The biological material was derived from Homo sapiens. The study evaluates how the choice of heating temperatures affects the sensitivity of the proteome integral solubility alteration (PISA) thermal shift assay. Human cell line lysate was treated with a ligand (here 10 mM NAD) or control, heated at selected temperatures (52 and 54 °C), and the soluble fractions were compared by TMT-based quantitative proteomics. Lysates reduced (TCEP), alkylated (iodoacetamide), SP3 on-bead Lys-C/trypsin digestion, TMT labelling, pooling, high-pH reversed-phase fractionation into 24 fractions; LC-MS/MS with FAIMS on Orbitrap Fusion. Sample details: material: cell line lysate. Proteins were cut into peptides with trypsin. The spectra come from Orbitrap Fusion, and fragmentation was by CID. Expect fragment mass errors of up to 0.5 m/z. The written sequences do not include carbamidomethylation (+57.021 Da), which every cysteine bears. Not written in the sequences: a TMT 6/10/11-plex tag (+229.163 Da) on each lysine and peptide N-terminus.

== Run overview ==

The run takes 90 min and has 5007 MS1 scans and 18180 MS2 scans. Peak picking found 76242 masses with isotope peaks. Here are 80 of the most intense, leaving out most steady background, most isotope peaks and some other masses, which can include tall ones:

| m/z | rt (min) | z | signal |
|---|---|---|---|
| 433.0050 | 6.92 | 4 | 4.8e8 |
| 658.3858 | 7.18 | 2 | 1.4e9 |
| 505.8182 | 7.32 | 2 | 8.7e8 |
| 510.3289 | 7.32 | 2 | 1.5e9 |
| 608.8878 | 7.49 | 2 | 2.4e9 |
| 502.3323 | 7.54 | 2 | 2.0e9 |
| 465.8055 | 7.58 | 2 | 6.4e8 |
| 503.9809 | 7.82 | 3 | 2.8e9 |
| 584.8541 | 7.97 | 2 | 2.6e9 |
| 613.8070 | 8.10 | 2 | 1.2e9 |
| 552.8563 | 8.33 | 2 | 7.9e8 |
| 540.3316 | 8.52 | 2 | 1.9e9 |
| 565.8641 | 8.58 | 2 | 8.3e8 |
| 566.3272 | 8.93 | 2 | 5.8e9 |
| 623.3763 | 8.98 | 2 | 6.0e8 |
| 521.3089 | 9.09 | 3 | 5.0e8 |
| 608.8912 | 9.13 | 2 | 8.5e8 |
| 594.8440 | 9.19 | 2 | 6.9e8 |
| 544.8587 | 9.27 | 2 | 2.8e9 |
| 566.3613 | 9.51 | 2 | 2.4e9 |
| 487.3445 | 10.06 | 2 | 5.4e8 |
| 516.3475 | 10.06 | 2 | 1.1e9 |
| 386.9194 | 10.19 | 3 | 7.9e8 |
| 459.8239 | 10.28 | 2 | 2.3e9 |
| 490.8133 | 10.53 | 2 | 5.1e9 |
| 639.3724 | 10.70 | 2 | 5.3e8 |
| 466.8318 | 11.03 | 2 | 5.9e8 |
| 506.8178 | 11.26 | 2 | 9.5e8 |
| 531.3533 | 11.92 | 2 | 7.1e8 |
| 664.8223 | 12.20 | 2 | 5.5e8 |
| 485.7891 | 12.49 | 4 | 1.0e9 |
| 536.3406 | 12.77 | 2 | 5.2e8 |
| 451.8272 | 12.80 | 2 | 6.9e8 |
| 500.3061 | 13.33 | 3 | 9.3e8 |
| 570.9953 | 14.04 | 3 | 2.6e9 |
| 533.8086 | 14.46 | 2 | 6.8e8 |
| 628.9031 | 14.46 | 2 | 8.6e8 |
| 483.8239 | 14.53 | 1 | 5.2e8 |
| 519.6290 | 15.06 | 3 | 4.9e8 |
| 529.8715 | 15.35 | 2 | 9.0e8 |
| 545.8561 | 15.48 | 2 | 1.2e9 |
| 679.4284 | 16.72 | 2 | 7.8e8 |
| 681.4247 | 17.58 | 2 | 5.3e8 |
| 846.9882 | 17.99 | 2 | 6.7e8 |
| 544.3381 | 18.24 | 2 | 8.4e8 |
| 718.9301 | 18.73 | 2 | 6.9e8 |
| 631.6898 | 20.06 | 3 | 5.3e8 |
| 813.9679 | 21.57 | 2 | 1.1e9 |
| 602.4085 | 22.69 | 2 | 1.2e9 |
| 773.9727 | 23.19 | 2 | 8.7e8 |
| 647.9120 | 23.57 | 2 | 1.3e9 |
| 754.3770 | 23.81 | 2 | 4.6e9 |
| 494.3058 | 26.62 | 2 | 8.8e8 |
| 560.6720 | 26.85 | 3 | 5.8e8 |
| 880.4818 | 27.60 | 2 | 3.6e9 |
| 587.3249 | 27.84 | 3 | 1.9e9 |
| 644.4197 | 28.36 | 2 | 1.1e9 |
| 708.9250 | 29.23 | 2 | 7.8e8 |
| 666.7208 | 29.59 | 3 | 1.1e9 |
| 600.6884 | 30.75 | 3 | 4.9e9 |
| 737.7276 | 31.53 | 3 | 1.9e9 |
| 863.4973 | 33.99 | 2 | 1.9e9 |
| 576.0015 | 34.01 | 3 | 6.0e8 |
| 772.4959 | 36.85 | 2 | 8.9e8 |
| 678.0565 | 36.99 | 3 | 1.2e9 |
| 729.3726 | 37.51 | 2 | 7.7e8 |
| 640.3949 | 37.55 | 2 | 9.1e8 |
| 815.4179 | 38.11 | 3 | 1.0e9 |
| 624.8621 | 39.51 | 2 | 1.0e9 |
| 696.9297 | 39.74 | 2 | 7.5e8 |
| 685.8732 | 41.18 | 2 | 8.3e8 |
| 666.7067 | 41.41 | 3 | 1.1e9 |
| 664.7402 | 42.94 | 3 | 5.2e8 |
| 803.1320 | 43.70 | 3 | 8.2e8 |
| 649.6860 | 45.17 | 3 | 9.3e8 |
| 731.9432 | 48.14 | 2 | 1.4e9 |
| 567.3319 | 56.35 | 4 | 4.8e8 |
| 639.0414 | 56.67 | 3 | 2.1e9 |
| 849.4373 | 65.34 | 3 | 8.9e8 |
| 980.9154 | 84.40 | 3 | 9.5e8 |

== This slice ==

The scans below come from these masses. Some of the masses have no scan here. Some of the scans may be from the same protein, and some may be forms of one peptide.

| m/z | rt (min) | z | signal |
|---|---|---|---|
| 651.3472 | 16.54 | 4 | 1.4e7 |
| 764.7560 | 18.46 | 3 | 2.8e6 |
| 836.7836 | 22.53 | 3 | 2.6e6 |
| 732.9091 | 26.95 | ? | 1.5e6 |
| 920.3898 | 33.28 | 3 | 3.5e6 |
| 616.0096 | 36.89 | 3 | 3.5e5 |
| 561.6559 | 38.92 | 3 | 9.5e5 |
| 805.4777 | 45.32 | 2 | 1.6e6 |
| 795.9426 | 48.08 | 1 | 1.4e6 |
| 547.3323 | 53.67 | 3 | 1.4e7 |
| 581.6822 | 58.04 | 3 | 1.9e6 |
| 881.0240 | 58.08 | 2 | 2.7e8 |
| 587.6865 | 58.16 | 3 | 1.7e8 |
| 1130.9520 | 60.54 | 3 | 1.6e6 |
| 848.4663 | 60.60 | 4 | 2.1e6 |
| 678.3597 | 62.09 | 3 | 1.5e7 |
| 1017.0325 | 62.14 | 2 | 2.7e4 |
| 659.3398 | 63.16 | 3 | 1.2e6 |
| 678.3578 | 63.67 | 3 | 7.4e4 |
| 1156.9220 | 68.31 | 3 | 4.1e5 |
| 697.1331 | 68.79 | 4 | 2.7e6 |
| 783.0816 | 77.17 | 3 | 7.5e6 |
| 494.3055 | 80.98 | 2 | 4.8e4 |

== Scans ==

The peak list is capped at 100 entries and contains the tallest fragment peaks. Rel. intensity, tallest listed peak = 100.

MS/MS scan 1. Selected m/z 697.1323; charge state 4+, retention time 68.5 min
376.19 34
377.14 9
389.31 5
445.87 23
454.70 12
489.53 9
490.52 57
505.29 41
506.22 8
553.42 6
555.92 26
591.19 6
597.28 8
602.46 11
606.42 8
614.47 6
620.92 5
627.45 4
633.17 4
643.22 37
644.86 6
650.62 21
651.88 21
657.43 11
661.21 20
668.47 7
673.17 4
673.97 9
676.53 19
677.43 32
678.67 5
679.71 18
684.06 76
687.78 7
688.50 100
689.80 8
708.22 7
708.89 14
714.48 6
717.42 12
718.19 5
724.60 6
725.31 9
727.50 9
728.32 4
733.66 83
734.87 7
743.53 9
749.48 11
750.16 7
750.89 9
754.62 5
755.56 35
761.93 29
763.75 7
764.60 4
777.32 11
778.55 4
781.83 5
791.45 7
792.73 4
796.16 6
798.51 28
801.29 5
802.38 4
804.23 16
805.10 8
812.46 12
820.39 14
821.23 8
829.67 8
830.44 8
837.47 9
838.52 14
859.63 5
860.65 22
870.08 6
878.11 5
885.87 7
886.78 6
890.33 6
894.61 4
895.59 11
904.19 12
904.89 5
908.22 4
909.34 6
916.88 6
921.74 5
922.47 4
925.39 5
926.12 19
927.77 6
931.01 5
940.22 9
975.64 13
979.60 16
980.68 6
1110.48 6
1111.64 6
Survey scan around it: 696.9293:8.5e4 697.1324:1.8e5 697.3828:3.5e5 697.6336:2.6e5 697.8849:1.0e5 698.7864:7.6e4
Annotated peaks:
y1 +K	376.19
y2 +E	505.29
y3 +T	606.42
y6 +SGS	837.47
y11++	661.21
y12++ +L	717.42
y14++ +NQ	838.52
y15++ +M	904.19
b7	979.60
b7++	490.52
b8 +M	1110.48
b11++ +NQL	733.66
b12++ +G	761.93
b13++ +T	812.46
y6-NH3	820.39
b5-H2O	777.32
y1 iso1	377.14
y2 iso1	506.22
y6-NH3 iso1	821.23
b7 iso1	980.68
Plausible peptides:
- DSIYSLAMNQLGTIIVSGSTEK (99%)
Protein: WD repeat-containing protein 48 (WDR48, Q8TAF3)

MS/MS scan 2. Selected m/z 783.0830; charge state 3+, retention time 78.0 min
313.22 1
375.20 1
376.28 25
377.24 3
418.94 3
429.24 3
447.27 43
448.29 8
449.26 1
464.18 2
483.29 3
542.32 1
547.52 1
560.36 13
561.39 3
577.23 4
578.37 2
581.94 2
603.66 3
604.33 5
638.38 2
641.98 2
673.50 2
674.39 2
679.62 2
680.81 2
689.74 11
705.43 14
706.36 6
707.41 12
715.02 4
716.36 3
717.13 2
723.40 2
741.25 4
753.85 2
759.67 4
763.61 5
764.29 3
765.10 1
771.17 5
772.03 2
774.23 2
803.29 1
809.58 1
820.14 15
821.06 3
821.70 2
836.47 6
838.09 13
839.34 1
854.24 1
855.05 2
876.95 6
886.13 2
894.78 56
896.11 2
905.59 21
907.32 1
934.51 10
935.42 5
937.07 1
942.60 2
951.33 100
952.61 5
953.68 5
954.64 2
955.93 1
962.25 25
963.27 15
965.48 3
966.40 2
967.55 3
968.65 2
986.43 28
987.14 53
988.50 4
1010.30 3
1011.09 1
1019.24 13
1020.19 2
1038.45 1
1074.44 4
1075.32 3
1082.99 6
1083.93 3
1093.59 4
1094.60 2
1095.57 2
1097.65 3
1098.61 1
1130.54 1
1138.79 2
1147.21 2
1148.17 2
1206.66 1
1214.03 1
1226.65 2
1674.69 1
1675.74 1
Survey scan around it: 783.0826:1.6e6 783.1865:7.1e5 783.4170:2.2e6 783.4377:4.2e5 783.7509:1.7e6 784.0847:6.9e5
Annotated peaks:
y1 +K	376.28
y2 +A	447.27
y3 +I	560.36
y10++	707.41
y12++ +LI	820.14
b5	934.51
b6 +Y	1097.65
b9++ +EDS	715.02
b11++ +MD	838.09
b12++ +L	894.78
b13++ +I	951.33
b14++ +A	986.43
y2-H2O	429.24
y1 iso1	377.24
y2 iso1	448.29
b5 iso1	935.42
b6 iso1	1098.61
Plausible peptides:
- YWELIYEDSMDLIAK (99%)
Protein: Citrate synthase, mitochondrial (CS, O75390)

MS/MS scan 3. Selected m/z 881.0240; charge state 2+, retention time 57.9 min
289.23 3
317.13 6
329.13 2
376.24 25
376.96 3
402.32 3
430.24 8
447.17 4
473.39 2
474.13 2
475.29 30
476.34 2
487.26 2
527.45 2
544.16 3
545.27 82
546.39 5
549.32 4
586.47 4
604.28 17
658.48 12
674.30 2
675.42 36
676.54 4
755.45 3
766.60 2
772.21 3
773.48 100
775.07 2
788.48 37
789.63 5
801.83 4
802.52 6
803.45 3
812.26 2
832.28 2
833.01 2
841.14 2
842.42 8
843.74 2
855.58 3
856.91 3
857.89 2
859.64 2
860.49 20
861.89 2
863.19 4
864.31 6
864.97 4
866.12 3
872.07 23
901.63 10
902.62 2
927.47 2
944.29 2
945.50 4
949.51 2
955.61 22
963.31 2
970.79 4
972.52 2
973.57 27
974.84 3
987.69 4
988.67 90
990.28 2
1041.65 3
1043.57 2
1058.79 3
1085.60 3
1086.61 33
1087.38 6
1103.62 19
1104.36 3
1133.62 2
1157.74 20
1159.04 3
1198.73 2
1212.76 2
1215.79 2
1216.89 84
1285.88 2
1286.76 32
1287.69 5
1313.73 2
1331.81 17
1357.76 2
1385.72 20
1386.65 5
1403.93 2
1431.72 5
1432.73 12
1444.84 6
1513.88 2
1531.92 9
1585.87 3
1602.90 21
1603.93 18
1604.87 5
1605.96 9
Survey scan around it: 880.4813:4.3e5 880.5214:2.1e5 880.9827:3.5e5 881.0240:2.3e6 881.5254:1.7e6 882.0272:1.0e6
Annotated peaks:
y1 +K	376.24
y2 +V	475.29
y3 +E	604.28
y4 +A	675.42
y5 +I	788.48
y6 +I	901.63
y7 +S	988.67
y8 +D	1103.62
y9 +L	1216.89
y10 +D	1331.81
y11 +L	1444.84
b1 +S	317.13
b2 +L	430.24
b3 +D	545.27
b4 +L	658.48
b5 +D	773.48
b6 +S	860.49
b7 +I	973.57
b8 +I	1086.61
b9 +A	1157.74
b10 +E	1286.76
b11 +V	1385.72
y3-H2O	586.47
y8-H2O	1085.60
y9-H2O	1198.73
y10-H2O	1313.73
b5-H2O	755.45
b6-H2O	842.42
b7-H2O	955.61
a1	289.23
a2	402.32
a11	1357.76
prec-H2O++	872.07
y2 iso1	476.34
b3 iso1	546.39
y4 iso1	676.54
y5 iso1	789.63
y6 iso1	902.62
b10 iso1	1287.69
b11 iso1	1386.65
Plausible peptides:
- SLDLDSIIAEVK (99%)
Protein: Keratin, type II cytoskeletal 1 (KRT1, P04264) (or a close relative), a common contaminant

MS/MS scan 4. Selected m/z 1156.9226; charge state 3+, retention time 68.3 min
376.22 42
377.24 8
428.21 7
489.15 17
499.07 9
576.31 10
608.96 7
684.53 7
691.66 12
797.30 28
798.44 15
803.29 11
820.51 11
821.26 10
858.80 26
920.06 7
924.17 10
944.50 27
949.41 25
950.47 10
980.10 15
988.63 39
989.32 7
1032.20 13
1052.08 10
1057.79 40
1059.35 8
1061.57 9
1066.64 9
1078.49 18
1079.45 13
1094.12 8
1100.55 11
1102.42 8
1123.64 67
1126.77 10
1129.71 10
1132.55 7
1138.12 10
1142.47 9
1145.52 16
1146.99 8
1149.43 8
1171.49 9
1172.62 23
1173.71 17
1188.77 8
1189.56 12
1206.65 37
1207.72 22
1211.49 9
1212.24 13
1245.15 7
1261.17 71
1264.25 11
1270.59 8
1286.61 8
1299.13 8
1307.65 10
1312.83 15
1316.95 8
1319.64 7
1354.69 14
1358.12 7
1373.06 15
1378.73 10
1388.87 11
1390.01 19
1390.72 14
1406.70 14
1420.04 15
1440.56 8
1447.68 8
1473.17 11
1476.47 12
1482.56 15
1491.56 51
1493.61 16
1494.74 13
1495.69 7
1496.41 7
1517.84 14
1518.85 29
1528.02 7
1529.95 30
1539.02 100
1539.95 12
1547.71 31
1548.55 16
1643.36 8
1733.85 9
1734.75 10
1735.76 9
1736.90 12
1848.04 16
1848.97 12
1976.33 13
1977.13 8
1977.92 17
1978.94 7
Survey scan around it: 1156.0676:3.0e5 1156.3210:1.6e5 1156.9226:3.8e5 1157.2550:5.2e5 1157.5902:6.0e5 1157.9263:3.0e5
Annotated peaks:
y1 +K	376.22
y2 +L	489.15
y3 +S	576.31
y5 +ED	820.51
y6 +E	949.41
y7 +E	1078.49
y9 +IQ	1319.64
y10 +S	1406.70
y11 +S	1493.61
y18++	1149.43
b2 +VV	428.21
b5 +AGQ	684.53
b6 +I	797.30
b7 +F	944.50
b8 +L	1057.79
b9 +D	1172.62
b12 +SEE	1517.84
b14 +SE	1733.85
b16++ +LE	988.63
b19++ +SSI	1132.55
b23++	1390.01
b26++ +DSL	1547.71
y8-NH3	1189.56
b18-H2O++	1066.64
y5-NH3 or b13++	803.29
b15++ or y14-H2O++	924.17
b17++ or y16-H2O++	1032.20
y8 or y19++	1206.65
y1 iso1	377.24
b6 iso1	798.44
y6 iso1	950.47
y7 iso1	1079.45
b9 iso1	1173.71
y11 iso1	1494.74
b14 iso1	1734.75
Plausible peptides:
- VVAGQIFLDSEESELESSIQEEEDSLK (99%)
Protein: Protein sel-1 homolog 1 (SEL1L, Q9UBV2)

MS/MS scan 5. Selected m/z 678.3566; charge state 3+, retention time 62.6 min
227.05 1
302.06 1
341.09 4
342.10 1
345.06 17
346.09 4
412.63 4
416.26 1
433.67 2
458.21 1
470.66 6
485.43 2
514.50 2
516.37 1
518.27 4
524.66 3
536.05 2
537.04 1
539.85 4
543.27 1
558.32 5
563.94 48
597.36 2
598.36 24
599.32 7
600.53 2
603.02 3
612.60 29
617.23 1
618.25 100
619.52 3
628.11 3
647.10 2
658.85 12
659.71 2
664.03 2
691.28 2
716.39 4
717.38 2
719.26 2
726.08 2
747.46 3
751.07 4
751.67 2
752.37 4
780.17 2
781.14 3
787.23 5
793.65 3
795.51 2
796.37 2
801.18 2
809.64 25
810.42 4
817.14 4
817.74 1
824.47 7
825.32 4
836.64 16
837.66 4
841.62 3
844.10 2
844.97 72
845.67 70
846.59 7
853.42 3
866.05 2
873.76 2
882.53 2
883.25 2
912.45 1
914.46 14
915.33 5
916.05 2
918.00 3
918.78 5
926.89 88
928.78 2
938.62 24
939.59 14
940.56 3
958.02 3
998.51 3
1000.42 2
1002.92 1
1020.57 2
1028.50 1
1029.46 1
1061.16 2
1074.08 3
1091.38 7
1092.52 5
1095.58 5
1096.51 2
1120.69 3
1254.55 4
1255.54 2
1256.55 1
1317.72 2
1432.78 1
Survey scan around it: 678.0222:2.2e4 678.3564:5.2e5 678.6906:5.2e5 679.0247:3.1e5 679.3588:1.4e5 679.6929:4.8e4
Annotated peaks:
y2 +YY	345.06
y8	998.51
y9 +P	1095.58
b4	598.36
b6 +PE	824.47
b7 +N	938.62
b8++ +P	518.27
b11++ +PAI	658.85
b12++ +D	716.39
b13++ +W	809.64
b14++ +A	844.97
b15++ +Y	926.89
b4 iso1	599.32
b6 iso1	825.32
b7 iso1	939.59
y9 iso1	1096.51
Plausible peptides:
- LAALPENPPAIDWAYY (90%)
Protein: ATP synthase peripheral stalk subunit d, mitochondrial (ATP5PD, O75947)

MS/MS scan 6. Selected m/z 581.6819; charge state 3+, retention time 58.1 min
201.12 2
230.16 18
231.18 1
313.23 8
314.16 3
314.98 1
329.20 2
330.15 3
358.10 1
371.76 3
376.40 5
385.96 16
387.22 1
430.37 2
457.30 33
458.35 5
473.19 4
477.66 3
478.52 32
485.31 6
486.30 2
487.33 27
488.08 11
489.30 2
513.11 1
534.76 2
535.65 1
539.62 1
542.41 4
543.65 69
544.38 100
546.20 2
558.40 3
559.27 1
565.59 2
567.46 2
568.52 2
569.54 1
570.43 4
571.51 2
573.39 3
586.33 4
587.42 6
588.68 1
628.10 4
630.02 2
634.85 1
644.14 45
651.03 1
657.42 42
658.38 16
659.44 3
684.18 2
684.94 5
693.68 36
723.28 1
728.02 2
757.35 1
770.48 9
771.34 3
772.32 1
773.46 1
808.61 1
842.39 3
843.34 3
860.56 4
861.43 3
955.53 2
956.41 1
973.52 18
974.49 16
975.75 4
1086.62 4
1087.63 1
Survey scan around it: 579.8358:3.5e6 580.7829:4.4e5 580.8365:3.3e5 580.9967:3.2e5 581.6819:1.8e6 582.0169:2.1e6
Annotated peaks:
y1 +K	376.40
y3 +E(-h2o)V	586.33
y4 +A	657.42
y4++	329.20
y5 +I	770.48
y5++	385.96
b6	860.56
b7 +I	973.52
b7++	487.33
b8 +I	1086.62
y2-H2O	457.30
b7-H2O	955.53
b7-H2O++	478.52
b9-H2O++	570.43
y8++ or b8++	543.65
y5 iso1	771.34
b7-H2O iso1	956.41
b8 iso1	1087.63
Plausible peptides:
- SLDLDSIIAE(-h2o)VK (40%)
- something else (60%)
Protein: Keratin, type II cytoskeletal 1 (KRT1, P04264) (or a close relative), a common contaminant, if the peptide is right

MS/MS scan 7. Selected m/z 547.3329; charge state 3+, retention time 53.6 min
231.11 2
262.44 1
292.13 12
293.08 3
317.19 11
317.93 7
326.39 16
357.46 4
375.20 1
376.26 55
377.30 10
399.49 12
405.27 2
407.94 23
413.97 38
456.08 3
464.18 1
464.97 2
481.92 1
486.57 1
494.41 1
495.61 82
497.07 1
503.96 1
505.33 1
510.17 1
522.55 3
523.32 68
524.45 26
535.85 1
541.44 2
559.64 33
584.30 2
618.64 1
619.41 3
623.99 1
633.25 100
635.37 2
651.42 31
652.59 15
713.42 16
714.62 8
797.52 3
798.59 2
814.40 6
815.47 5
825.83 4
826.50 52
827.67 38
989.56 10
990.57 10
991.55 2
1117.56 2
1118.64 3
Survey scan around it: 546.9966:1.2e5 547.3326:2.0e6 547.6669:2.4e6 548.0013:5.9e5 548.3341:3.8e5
Annotated peaks:
y1 +K	376.26
y2 +F	523.32
y3 +Q	651.42
y3++	326.39
y4 +Y	814.40
y4++	407.94
b4	713.42
b4++	357.46
b5 +L	826.50
b5++	413.97
b6 +Y	989.56
b6++	495.61
b7++ +Q	559.64
b8++ +F	633.25
y4-NH3	797.52
y4-NH3++	399.49
prec-H2O+++	541.44
y1 iso1	377.30
y2 iso1	524.45
y3 iso1	652.59
y4-NH3 iso1	798.59
Plausible peptides:
- ILQELYQFK (99%)
Protein: UPF0489 protein C5orf22 (C5orf22, Q49AR2)

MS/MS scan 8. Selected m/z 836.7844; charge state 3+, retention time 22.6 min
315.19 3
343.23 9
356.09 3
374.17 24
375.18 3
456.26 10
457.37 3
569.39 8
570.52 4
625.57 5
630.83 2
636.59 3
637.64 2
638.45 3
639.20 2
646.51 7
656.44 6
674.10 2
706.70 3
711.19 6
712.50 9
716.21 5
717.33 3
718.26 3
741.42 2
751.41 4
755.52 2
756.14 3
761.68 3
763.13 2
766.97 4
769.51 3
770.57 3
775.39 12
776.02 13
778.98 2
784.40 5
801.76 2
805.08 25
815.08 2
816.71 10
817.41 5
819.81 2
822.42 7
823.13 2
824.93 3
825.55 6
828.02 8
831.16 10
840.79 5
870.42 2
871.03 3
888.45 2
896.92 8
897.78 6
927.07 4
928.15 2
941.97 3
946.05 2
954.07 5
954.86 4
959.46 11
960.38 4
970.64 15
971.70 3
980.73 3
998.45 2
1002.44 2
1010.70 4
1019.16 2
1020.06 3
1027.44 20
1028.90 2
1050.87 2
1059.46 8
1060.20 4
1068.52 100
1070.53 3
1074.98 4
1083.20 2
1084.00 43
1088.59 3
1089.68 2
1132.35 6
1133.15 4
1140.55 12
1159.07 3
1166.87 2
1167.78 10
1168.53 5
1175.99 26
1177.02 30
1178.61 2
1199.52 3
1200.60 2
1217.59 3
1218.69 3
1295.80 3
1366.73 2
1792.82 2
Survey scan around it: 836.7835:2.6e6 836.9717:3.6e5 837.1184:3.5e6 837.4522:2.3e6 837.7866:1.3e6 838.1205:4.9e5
Annotated peaks:
y3 +QAR	374.17
y9	959.46
y10 +E	1088.59
y11 +E	1217.59
y14++ +GHR	784.40
y17++ +LAT	927.07
y19++ +IS	1027.44
y20++ +L	1084.00
b1 +I	343.23
b2 +L	456.26
b3 +I	569.39
b4 +S	656.44
b5 +L	769.51
b10++	646.51
b15++	896.92
b16++ +N	954.07
b17++ +L	1010.70
b18++ +D	1068.52
b18+++	712.50
b20++ +QA	1167.78
y11-H2O	1199.52
b4-H2O	638.45
a1	315.19
b12++ or y14-H2O++	775.39
y18++ or a8	970.64
b18-H2O++ or b18-NH3++	1059.46
prec-H2O+++	831.16
y3 iso1	375.18
b2 iso1	457.37
b3 iso1	570.52
y9 iso1	960.38
y10 iso1	1089.68
y11-H2O iso1	1200.60
y11 iso1	1218.69
Plausible peptides:
- ILISLATGHREEGGENLDQAR (99%)
Protein: Annexin A6 (ANXA6, P08133)

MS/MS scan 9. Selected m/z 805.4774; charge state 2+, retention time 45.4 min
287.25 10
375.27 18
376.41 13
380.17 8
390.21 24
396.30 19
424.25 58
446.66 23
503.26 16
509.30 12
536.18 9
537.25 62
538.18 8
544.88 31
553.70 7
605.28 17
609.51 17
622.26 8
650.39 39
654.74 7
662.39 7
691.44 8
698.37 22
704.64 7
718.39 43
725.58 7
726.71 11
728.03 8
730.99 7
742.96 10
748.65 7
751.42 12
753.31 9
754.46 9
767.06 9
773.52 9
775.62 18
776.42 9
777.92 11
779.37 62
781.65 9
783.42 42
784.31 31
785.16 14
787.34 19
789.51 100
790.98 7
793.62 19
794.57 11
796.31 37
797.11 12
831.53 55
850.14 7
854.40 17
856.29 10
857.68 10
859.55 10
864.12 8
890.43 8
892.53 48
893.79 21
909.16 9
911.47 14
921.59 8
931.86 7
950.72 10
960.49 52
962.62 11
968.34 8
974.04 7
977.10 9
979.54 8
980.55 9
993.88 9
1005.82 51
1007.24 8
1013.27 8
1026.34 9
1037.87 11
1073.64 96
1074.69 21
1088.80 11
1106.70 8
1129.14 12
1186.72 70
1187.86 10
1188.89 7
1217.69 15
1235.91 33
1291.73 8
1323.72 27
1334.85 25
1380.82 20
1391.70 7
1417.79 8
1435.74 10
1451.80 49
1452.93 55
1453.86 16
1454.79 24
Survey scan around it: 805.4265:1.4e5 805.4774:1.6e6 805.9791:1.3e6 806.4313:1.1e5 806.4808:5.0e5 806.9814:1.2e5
Annotated peaks:
y3 +VTR	375.27
y5 +TE	605.28
y6 +L	718.39
y7 +L	831.53
y8 +E	960.49
y9 +L	1073.64
y10 +I	1186.72
y11 +H	1323.72
y11++	662.39
b1 +G	287.25
b2 +H	424.25
b3 +I	537.25
b4 +L	650.39
b5 +E	779.37
b6 +L	892.53
b8 +LT	1106.70
b10 +EV	1334.85
b11 +T	1435.74
b9-H2O	1217.69
b11-H2O	1417.79
a2	396.30
a3	509.30
a5	751.42
prec-H2O++	796.31
b3 iso1	538.18
y9 iso1	1074.69
y10 iso1	1187.86
Plausible peptides:
- GHILELLTEVTR (99%)
Protein: Caspase-14 (CASP14, P31944), a common contaminant

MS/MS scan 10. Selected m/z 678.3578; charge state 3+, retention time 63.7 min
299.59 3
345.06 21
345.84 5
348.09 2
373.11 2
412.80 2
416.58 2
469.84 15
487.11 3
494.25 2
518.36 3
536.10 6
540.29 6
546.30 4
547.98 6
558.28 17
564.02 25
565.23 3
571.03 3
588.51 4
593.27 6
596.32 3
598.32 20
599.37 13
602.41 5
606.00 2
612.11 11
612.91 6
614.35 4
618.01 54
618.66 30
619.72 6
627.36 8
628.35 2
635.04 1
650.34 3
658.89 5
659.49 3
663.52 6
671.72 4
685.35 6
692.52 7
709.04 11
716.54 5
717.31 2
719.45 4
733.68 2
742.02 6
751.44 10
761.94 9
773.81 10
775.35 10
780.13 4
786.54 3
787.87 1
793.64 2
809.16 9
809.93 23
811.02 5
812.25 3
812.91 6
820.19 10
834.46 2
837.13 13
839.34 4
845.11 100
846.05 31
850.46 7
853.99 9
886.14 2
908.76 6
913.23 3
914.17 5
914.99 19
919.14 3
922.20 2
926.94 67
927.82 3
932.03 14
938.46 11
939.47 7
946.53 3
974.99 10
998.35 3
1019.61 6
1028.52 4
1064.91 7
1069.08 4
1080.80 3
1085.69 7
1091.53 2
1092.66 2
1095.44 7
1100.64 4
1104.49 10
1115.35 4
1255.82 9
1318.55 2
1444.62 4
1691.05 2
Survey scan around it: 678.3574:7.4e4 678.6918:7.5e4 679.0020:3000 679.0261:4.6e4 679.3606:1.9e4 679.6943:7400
The same precursor as scan 5. The peaks in common include that scan's b8++, b11++, b13++, b14++, b15++, y2, y8 and y9.
Annotated peaks:
y2 +YY	345.06
y8	998.35
y9 +P	1095.44
b4	598.32
b7 +PEN	938.46
b7++	469.84
b8++ +P	518.36
b11++ +PAI	658.89
b13++ +DW	809.93
b14++ +A	845.11
b15++ +Y	926.94
b9-H2O++ or b9-NH3++	558.28
b7 iso1	939.47
Plausible peptides:
- LAALPENPPAIDWAYY (90%)
Protein: ATP synthase peripheral stalk subunit d, mitochondrial (ATP5PD, O75947)

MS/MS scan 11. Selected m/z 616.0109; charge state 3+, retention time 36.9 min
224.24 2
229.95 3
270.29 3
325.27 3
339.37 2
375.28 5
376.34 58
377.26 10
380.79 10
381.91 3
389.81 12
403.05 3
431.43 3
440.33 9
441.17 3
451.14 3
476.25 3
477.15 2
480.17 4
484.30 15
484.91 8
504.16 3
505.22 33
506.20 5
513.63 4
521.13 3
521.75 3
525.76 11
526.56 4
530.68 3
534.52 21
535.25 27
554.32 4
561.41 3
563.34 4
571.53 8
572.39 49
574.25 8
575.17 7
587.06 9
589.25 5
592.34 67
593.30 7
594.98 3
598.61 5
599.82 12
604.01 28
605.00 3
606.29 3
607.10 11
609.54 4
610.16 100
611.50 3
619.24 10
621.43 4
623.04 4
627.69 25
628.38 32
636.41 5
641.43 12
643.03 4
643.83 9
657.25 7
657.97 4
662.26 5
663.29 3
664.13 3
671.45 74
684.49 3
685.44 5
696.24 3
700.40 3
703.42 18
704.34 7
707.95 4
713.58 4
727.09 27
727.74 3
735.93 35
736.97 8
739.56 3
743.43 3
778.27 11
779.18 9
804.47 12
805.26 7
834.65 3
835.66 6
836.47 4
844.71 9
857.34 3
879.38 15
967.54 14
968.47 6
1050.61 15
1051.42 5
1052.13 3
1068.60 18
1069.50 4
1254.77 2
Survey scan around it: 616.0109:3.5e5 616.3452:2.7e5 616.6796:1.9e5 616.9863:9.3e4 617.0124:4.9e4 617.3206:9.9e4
Annotated peaks:
y1 +K	376.34
y2 +E	505.22
y3 +S	592.34
y4++ +W	389.81
y5 +T	879.38
y5++	440.33
y6++ +Y	521.75
b4	641.43
b5 +Y	804.47
b6 +Y	967.54
b6++	484.30
b7 +T	1068.60
b7++	535.25
b8 +W	1254.77
b8++	627.69
b9++ +S	671.45
b10++ +E	735.93
y3-H2O	574.25
b7-H2O	1050.61
b7-H2O++	525.76
b10-H2O++	727.09
prec-H2O+++	610.16
y1 iso1	377.26
y2 iso1	506.20
y3 iso1	593.30
b6 iso1	968.47
b7-H2O iso1	1051.42
b7 iso1	1069.50
Plausible peptides:
- GLLQYYTWSEK (99%)
Protein: TATA box-binding protein-associated factor RNA polymerase I subunit A (TAF1A, Q15573)

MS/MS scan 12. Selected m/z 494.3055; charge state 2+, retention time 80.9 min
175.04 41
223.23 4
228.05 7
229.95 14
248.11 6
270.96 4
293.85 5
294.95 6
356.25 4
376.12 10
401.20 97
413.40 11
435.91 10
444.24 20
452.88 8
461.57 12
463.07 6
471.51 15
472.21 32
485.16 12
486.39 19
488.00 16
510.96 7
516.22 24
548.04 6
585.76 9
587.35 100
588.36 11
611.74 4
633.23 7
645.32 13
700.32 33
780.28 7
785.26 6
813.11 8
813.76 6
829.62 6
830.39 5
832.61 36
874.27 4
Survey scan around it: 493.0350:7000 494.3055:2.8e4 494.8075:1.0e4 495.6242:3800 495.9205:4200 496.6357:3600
Annotated peaks: none
Plausible peptides: none found

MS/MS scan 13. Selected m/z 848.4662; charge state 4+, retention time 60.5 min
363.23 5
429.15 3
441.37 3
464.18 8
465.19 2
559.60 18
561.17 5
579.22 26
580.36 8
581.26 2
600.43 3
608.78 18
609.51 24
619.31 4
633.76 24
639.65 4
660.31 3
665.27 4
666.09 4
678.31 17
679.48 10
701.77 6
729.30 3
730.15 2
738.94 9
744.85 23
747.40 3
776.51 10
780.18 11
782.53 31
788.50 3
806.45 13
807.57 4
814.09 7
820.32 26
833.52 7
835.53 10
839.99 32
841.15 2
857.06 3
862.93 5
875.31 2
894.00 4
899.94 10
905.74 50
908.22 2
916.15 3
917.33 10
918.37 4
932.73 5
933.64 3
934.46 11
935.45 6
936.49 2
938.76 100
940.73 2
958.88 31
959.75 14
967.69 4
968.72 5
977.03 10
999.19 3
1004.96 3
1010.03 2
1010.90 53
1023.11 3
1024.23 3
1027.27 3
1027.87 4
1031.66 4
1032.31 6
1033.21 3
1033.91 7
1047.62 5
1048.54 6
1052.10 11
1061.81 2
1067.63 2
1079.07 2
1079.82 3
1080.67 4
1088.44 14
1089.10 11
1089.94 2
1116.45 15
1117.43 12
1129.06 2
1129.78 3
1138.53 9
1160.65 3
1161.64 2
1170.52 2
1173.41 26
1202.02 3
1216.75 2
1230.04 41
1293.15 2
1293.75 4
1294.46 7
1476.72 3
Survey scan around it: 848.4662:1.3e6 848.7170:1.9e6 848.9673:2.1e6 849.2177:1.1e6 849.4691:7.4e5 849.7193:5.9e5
Annotated peaks:
y3 +STR	363.23
y4 +T	464.18
y5 +D	579.22
y6 +V	678.31
y7 +Q	806.45
y8 +Q	934.46
y9 +L	1047.62
y10 +L	1160.65
y15++	1031.66
y16++ +L	1088.44
b3 +FLE	619.31
b4 +Q	747.40
b8	1216.75
b8++	608.78
b12++	958.88
b14++ +WE	1116.45
y6-H2O	660.31
y13++ or y8-NH3	917.33
y4 iso1	465.19
y5 iso1	580.36
y6 iso1	679.48
y7 iso1	807.57
y8 iso1	935.45
Plausible peptides:
- FLEQQNQVLQTKWELLQQVDTSTR (99%)
Protein: Keratin, type II cytoskeletal 1 (KRT1, P04264) (or a close relative), a common contaminant

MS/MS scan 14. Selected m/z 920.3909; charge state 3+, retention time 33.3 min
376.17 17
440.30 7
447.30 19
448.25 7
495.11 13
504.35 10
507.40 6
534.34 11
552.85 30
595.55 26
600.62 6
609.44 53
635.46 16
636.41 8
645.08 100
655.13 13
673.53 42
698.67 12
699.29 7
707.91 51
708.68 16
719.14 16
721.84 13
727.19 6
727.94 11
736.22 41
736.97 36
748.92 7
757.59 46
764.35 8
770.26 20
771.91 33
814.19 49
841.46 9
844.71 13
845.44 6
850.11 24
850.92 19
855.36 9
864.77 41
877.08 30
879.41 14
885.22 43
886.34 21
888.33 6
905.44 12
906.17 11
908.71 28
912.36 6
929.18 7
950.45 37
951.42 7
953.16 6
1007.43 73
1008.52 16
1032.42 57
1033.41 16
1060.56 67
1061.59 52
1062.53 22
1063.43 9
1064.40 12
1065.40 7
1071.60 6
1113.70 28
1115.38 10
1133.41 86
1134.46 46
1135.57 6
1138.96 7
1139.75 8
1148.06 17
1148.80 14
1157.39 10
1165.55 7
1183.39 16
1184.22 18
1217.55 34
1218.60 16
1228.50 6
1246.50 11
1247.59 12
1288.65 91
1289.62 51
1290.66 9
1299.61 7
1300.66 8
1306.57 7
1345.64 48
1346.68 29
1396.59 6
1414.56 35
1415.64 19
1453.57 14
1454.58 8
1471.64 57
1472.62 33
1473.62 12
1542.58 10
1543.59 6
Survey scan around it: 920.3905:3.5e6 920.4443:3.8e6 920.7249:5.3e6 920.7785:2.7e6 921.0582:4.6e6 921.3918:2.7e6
Annotated peaks:
y3 +CCR	495.11
y4 +C	655.13
y5 +D	770.26
y6 +D	885.22
y7 +F	1032.42
y8 +T	1133.41
y9 +L	1246.50
y11 +PA	1414.56
y11++	707.91
y12 +G	1471.64
y12++	736.22
y13 +A	1542.58
y13++	771.91
y15++ +PL	877.08
y16++ +G	905.44
b6	879.41
b7 +A	950.45
b8 +G	1007.43
b10 +PL	1217.55
b11 +A	1288.65
b11++	645.08
b12 +G	1345.64
b12++	673.53
b13++ +P	721.84
b14++ +A	757.59
b15++ +L	814.19
b16++ +T	864.77
y10-H2O	1299.61
y11-H2O	1396.59
y12-H2O	1453.57
b17-H2O++	929.18
y8-H2O or y20++	1115.38
y6 iso1	886.34
b7 iso1	951.42
b8 iso1	1008.52
y7 iso1	1033.41
y8 iso1	1134.46
b10 iso1	1218.60
b11 iso1	1289.62
b12 iso1	1346.68
y11 iso1	1415.64
y12 iso1	1472.62
y13 iso1	1543.59
Plausible peptides:
- GEDGMCAGPLAGPALTFDDCCCR (99%)
Protein: Latent-transforming growth factor beta-binding protein 3 (LTBP3, Q9NS15)

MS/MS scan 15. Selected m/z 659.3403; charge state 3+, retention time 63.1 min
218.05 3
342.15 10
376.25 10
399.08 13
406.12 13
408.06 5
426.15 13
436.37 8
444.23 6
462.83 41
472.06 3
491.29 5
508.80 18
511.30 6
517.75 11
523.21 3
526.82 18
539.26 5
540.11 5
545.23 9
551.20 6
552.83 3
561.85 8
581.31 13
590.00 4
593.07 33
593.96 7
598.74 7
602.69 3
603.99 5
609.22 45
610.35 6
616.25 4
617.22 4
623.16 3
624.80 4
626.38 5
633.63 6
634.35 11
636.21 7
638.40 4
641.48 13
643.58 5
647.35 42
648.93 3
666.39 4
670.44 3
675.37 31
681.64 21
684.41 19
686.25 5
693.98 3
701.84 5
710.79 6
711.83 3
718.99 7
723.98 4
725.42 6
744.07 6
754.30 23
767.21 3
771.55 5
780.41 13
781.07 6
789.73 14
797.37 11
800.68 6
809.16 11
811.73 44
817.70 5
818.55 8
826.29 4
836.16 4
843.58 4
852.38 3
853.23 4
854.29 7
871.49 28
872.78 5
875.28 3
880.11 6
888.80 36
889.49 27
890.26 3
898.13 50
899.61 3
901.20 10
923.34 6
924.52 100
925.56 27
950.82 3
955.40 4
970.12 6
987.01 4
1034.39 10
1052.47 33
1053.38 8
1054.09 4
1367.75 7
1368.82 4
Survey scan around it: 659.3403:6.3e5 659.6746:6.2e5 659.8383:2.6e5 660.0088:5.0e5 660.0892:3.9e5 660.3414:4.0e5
Annotated peaks:
y2 +CY	342.15
y3 +G	399.08
y5 +PL	609.22
y7 +ST	797.37
y8 +G	854.29
y9 +T	955.40
y10 +P	1052.47
b3 +YFT	641.48
b4 +L	754.30
b6 +GL	924.52
b6++	462.83
b8++ +PT	561.85
b11 +GST	1367.75
b11++	684.41
b13++ +PL	789.73
b15++ +GC	898.13
b9-H2O++	581.31
b11-H2O++	675.37
b13-H2O++	780.41
b14-H2O++	809.16
b15-H2O++	888.80
y5 iso1	610.35
b6 iso1	925.56
y10 iso1	1053.38
b11 iso1	1368.82
Plausible peptides:
- YFTLGLPTGSTPLGCY (99%)
Protein: Glucosamine-6-phosphate deaminase 1 (GNPDA1, P46926) (or a close relative)

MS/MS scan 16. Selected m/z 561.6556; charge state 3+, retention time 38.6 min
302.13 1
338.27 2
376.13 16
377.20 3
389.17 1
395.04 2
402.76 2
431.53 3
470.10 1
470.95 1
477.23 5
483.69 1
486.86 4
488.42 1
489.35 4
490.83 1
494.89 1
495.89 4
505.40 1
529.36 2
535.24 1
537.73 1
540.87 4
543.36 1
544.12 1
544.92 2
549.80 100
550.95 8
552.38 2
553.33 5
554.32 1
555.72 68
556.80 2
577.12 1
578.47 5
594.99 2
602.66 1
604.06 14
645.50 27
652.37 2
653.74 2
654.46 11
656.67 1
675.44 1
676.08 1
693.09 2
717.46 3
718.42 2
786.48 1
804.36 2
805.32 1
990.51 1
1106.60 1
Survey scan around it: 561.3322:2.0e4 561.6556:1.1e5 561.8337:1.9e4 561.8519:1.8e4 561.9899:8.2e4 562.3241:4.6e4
Annotated peaks:
y1 +K	376.13
y2 +T	477.23
b5++	395.04
b9++	604.06
b10++ +T	654.46
y7-H2O++	495.89
b10-H2O++	645.50
prec-H2O+++	555.72
y1 iso1	377.20
Plausible peptides:
- YGQPLPGYTTK (99%)
Protein: Insulin-like growth factor-binding protein 3 (IGFBP3, P17936)

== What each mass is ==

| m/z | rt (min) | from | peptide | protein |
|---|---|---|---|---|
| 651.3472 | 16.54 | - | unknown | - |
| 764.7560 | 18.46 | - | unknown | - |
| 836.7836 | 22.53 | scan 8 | ILISLATGHREEGGENLDQAR | ANXA6 |
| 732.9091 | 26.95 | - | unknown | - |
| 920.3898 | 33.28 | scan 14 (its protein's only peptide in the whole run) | GEDGMCAGPLAGPALTFDDCCCR | LTBP3 (rests on one peptide) |
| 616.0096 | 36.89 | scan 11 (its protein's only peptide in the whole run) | GLLQYYTWSEK | TAF1A (rests on one peptide) |
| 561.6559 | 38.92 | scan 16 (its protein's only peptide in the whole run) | YGQPLPGYTTK | IGFBP3 (rests on one peptide) |
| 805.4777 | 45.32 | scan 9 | GHILELLTEVTR | CASP14, a contaminant |
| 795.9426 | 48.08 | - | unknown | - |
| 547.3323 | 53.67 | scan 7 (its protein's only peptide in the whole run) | ILQELYQFK | C5orf22 (rests on one peptide) |
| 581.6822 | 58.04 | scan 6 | SLDLDSIIAE(-h2o)VK (only a guess) | KRT1 (or a close relative), a contaminant, if the peptide is right |
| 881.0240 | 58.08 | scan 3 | SLDLDSIIAEVK | KRT1 (or a close relative), a contaminant |
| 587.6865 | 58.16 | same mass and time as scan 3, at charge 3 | SLDLDSIIAEVK | KRT1 (or a close relative), a contaminant |
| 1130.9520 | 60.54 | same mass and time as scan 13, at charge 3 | FLEQQNQVLQTKWELLQQVDTSTR | KRT1 (or a close relative), a contaminant |
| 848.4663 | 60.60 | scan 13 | FLEQQNQVLQTKWELLQQVDTSTR | KRT1 (or a close relative), a contaminant |
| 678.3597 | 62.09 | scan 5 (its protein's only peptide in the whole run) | LAALPENPPAIDWAYY | ATP5PD (rests on one peptide) |
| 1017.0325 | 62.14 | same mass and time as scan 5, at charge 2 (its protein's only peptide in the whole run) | LAALPENPPAIDWAYY | ATP5PD (rests on one peptide) |
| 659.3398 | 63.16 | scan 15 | YFTLGLPTGSTPLGCY | GNPDA1 (or a close relative) |
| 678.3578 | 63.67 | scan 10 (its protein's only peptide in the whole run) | LAALPENPPAIDWAYY | ATP5PD (rests on one peptide) |
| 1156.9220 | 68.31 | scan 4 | VVAGQIFLDSEESELESSIQEEEDSLK | SEL1L |
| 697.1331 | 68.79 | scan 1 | DSIYSLAMNQLGTIIVSGSTEK | WDR48 |
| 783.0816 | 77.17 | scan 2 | YWELIYEDSMDLIAK | CS |
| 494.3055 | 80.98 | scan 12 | unknown | - |

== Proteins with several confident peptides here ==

- Scans 3 and 13: 2 peptides of Keratin, type II cytoskeletal 1 (KRT1, P04264), a common contaminant. These scans cover residues 200-223 and 344-355 of its 644 residues. Scan 6 may belong here too.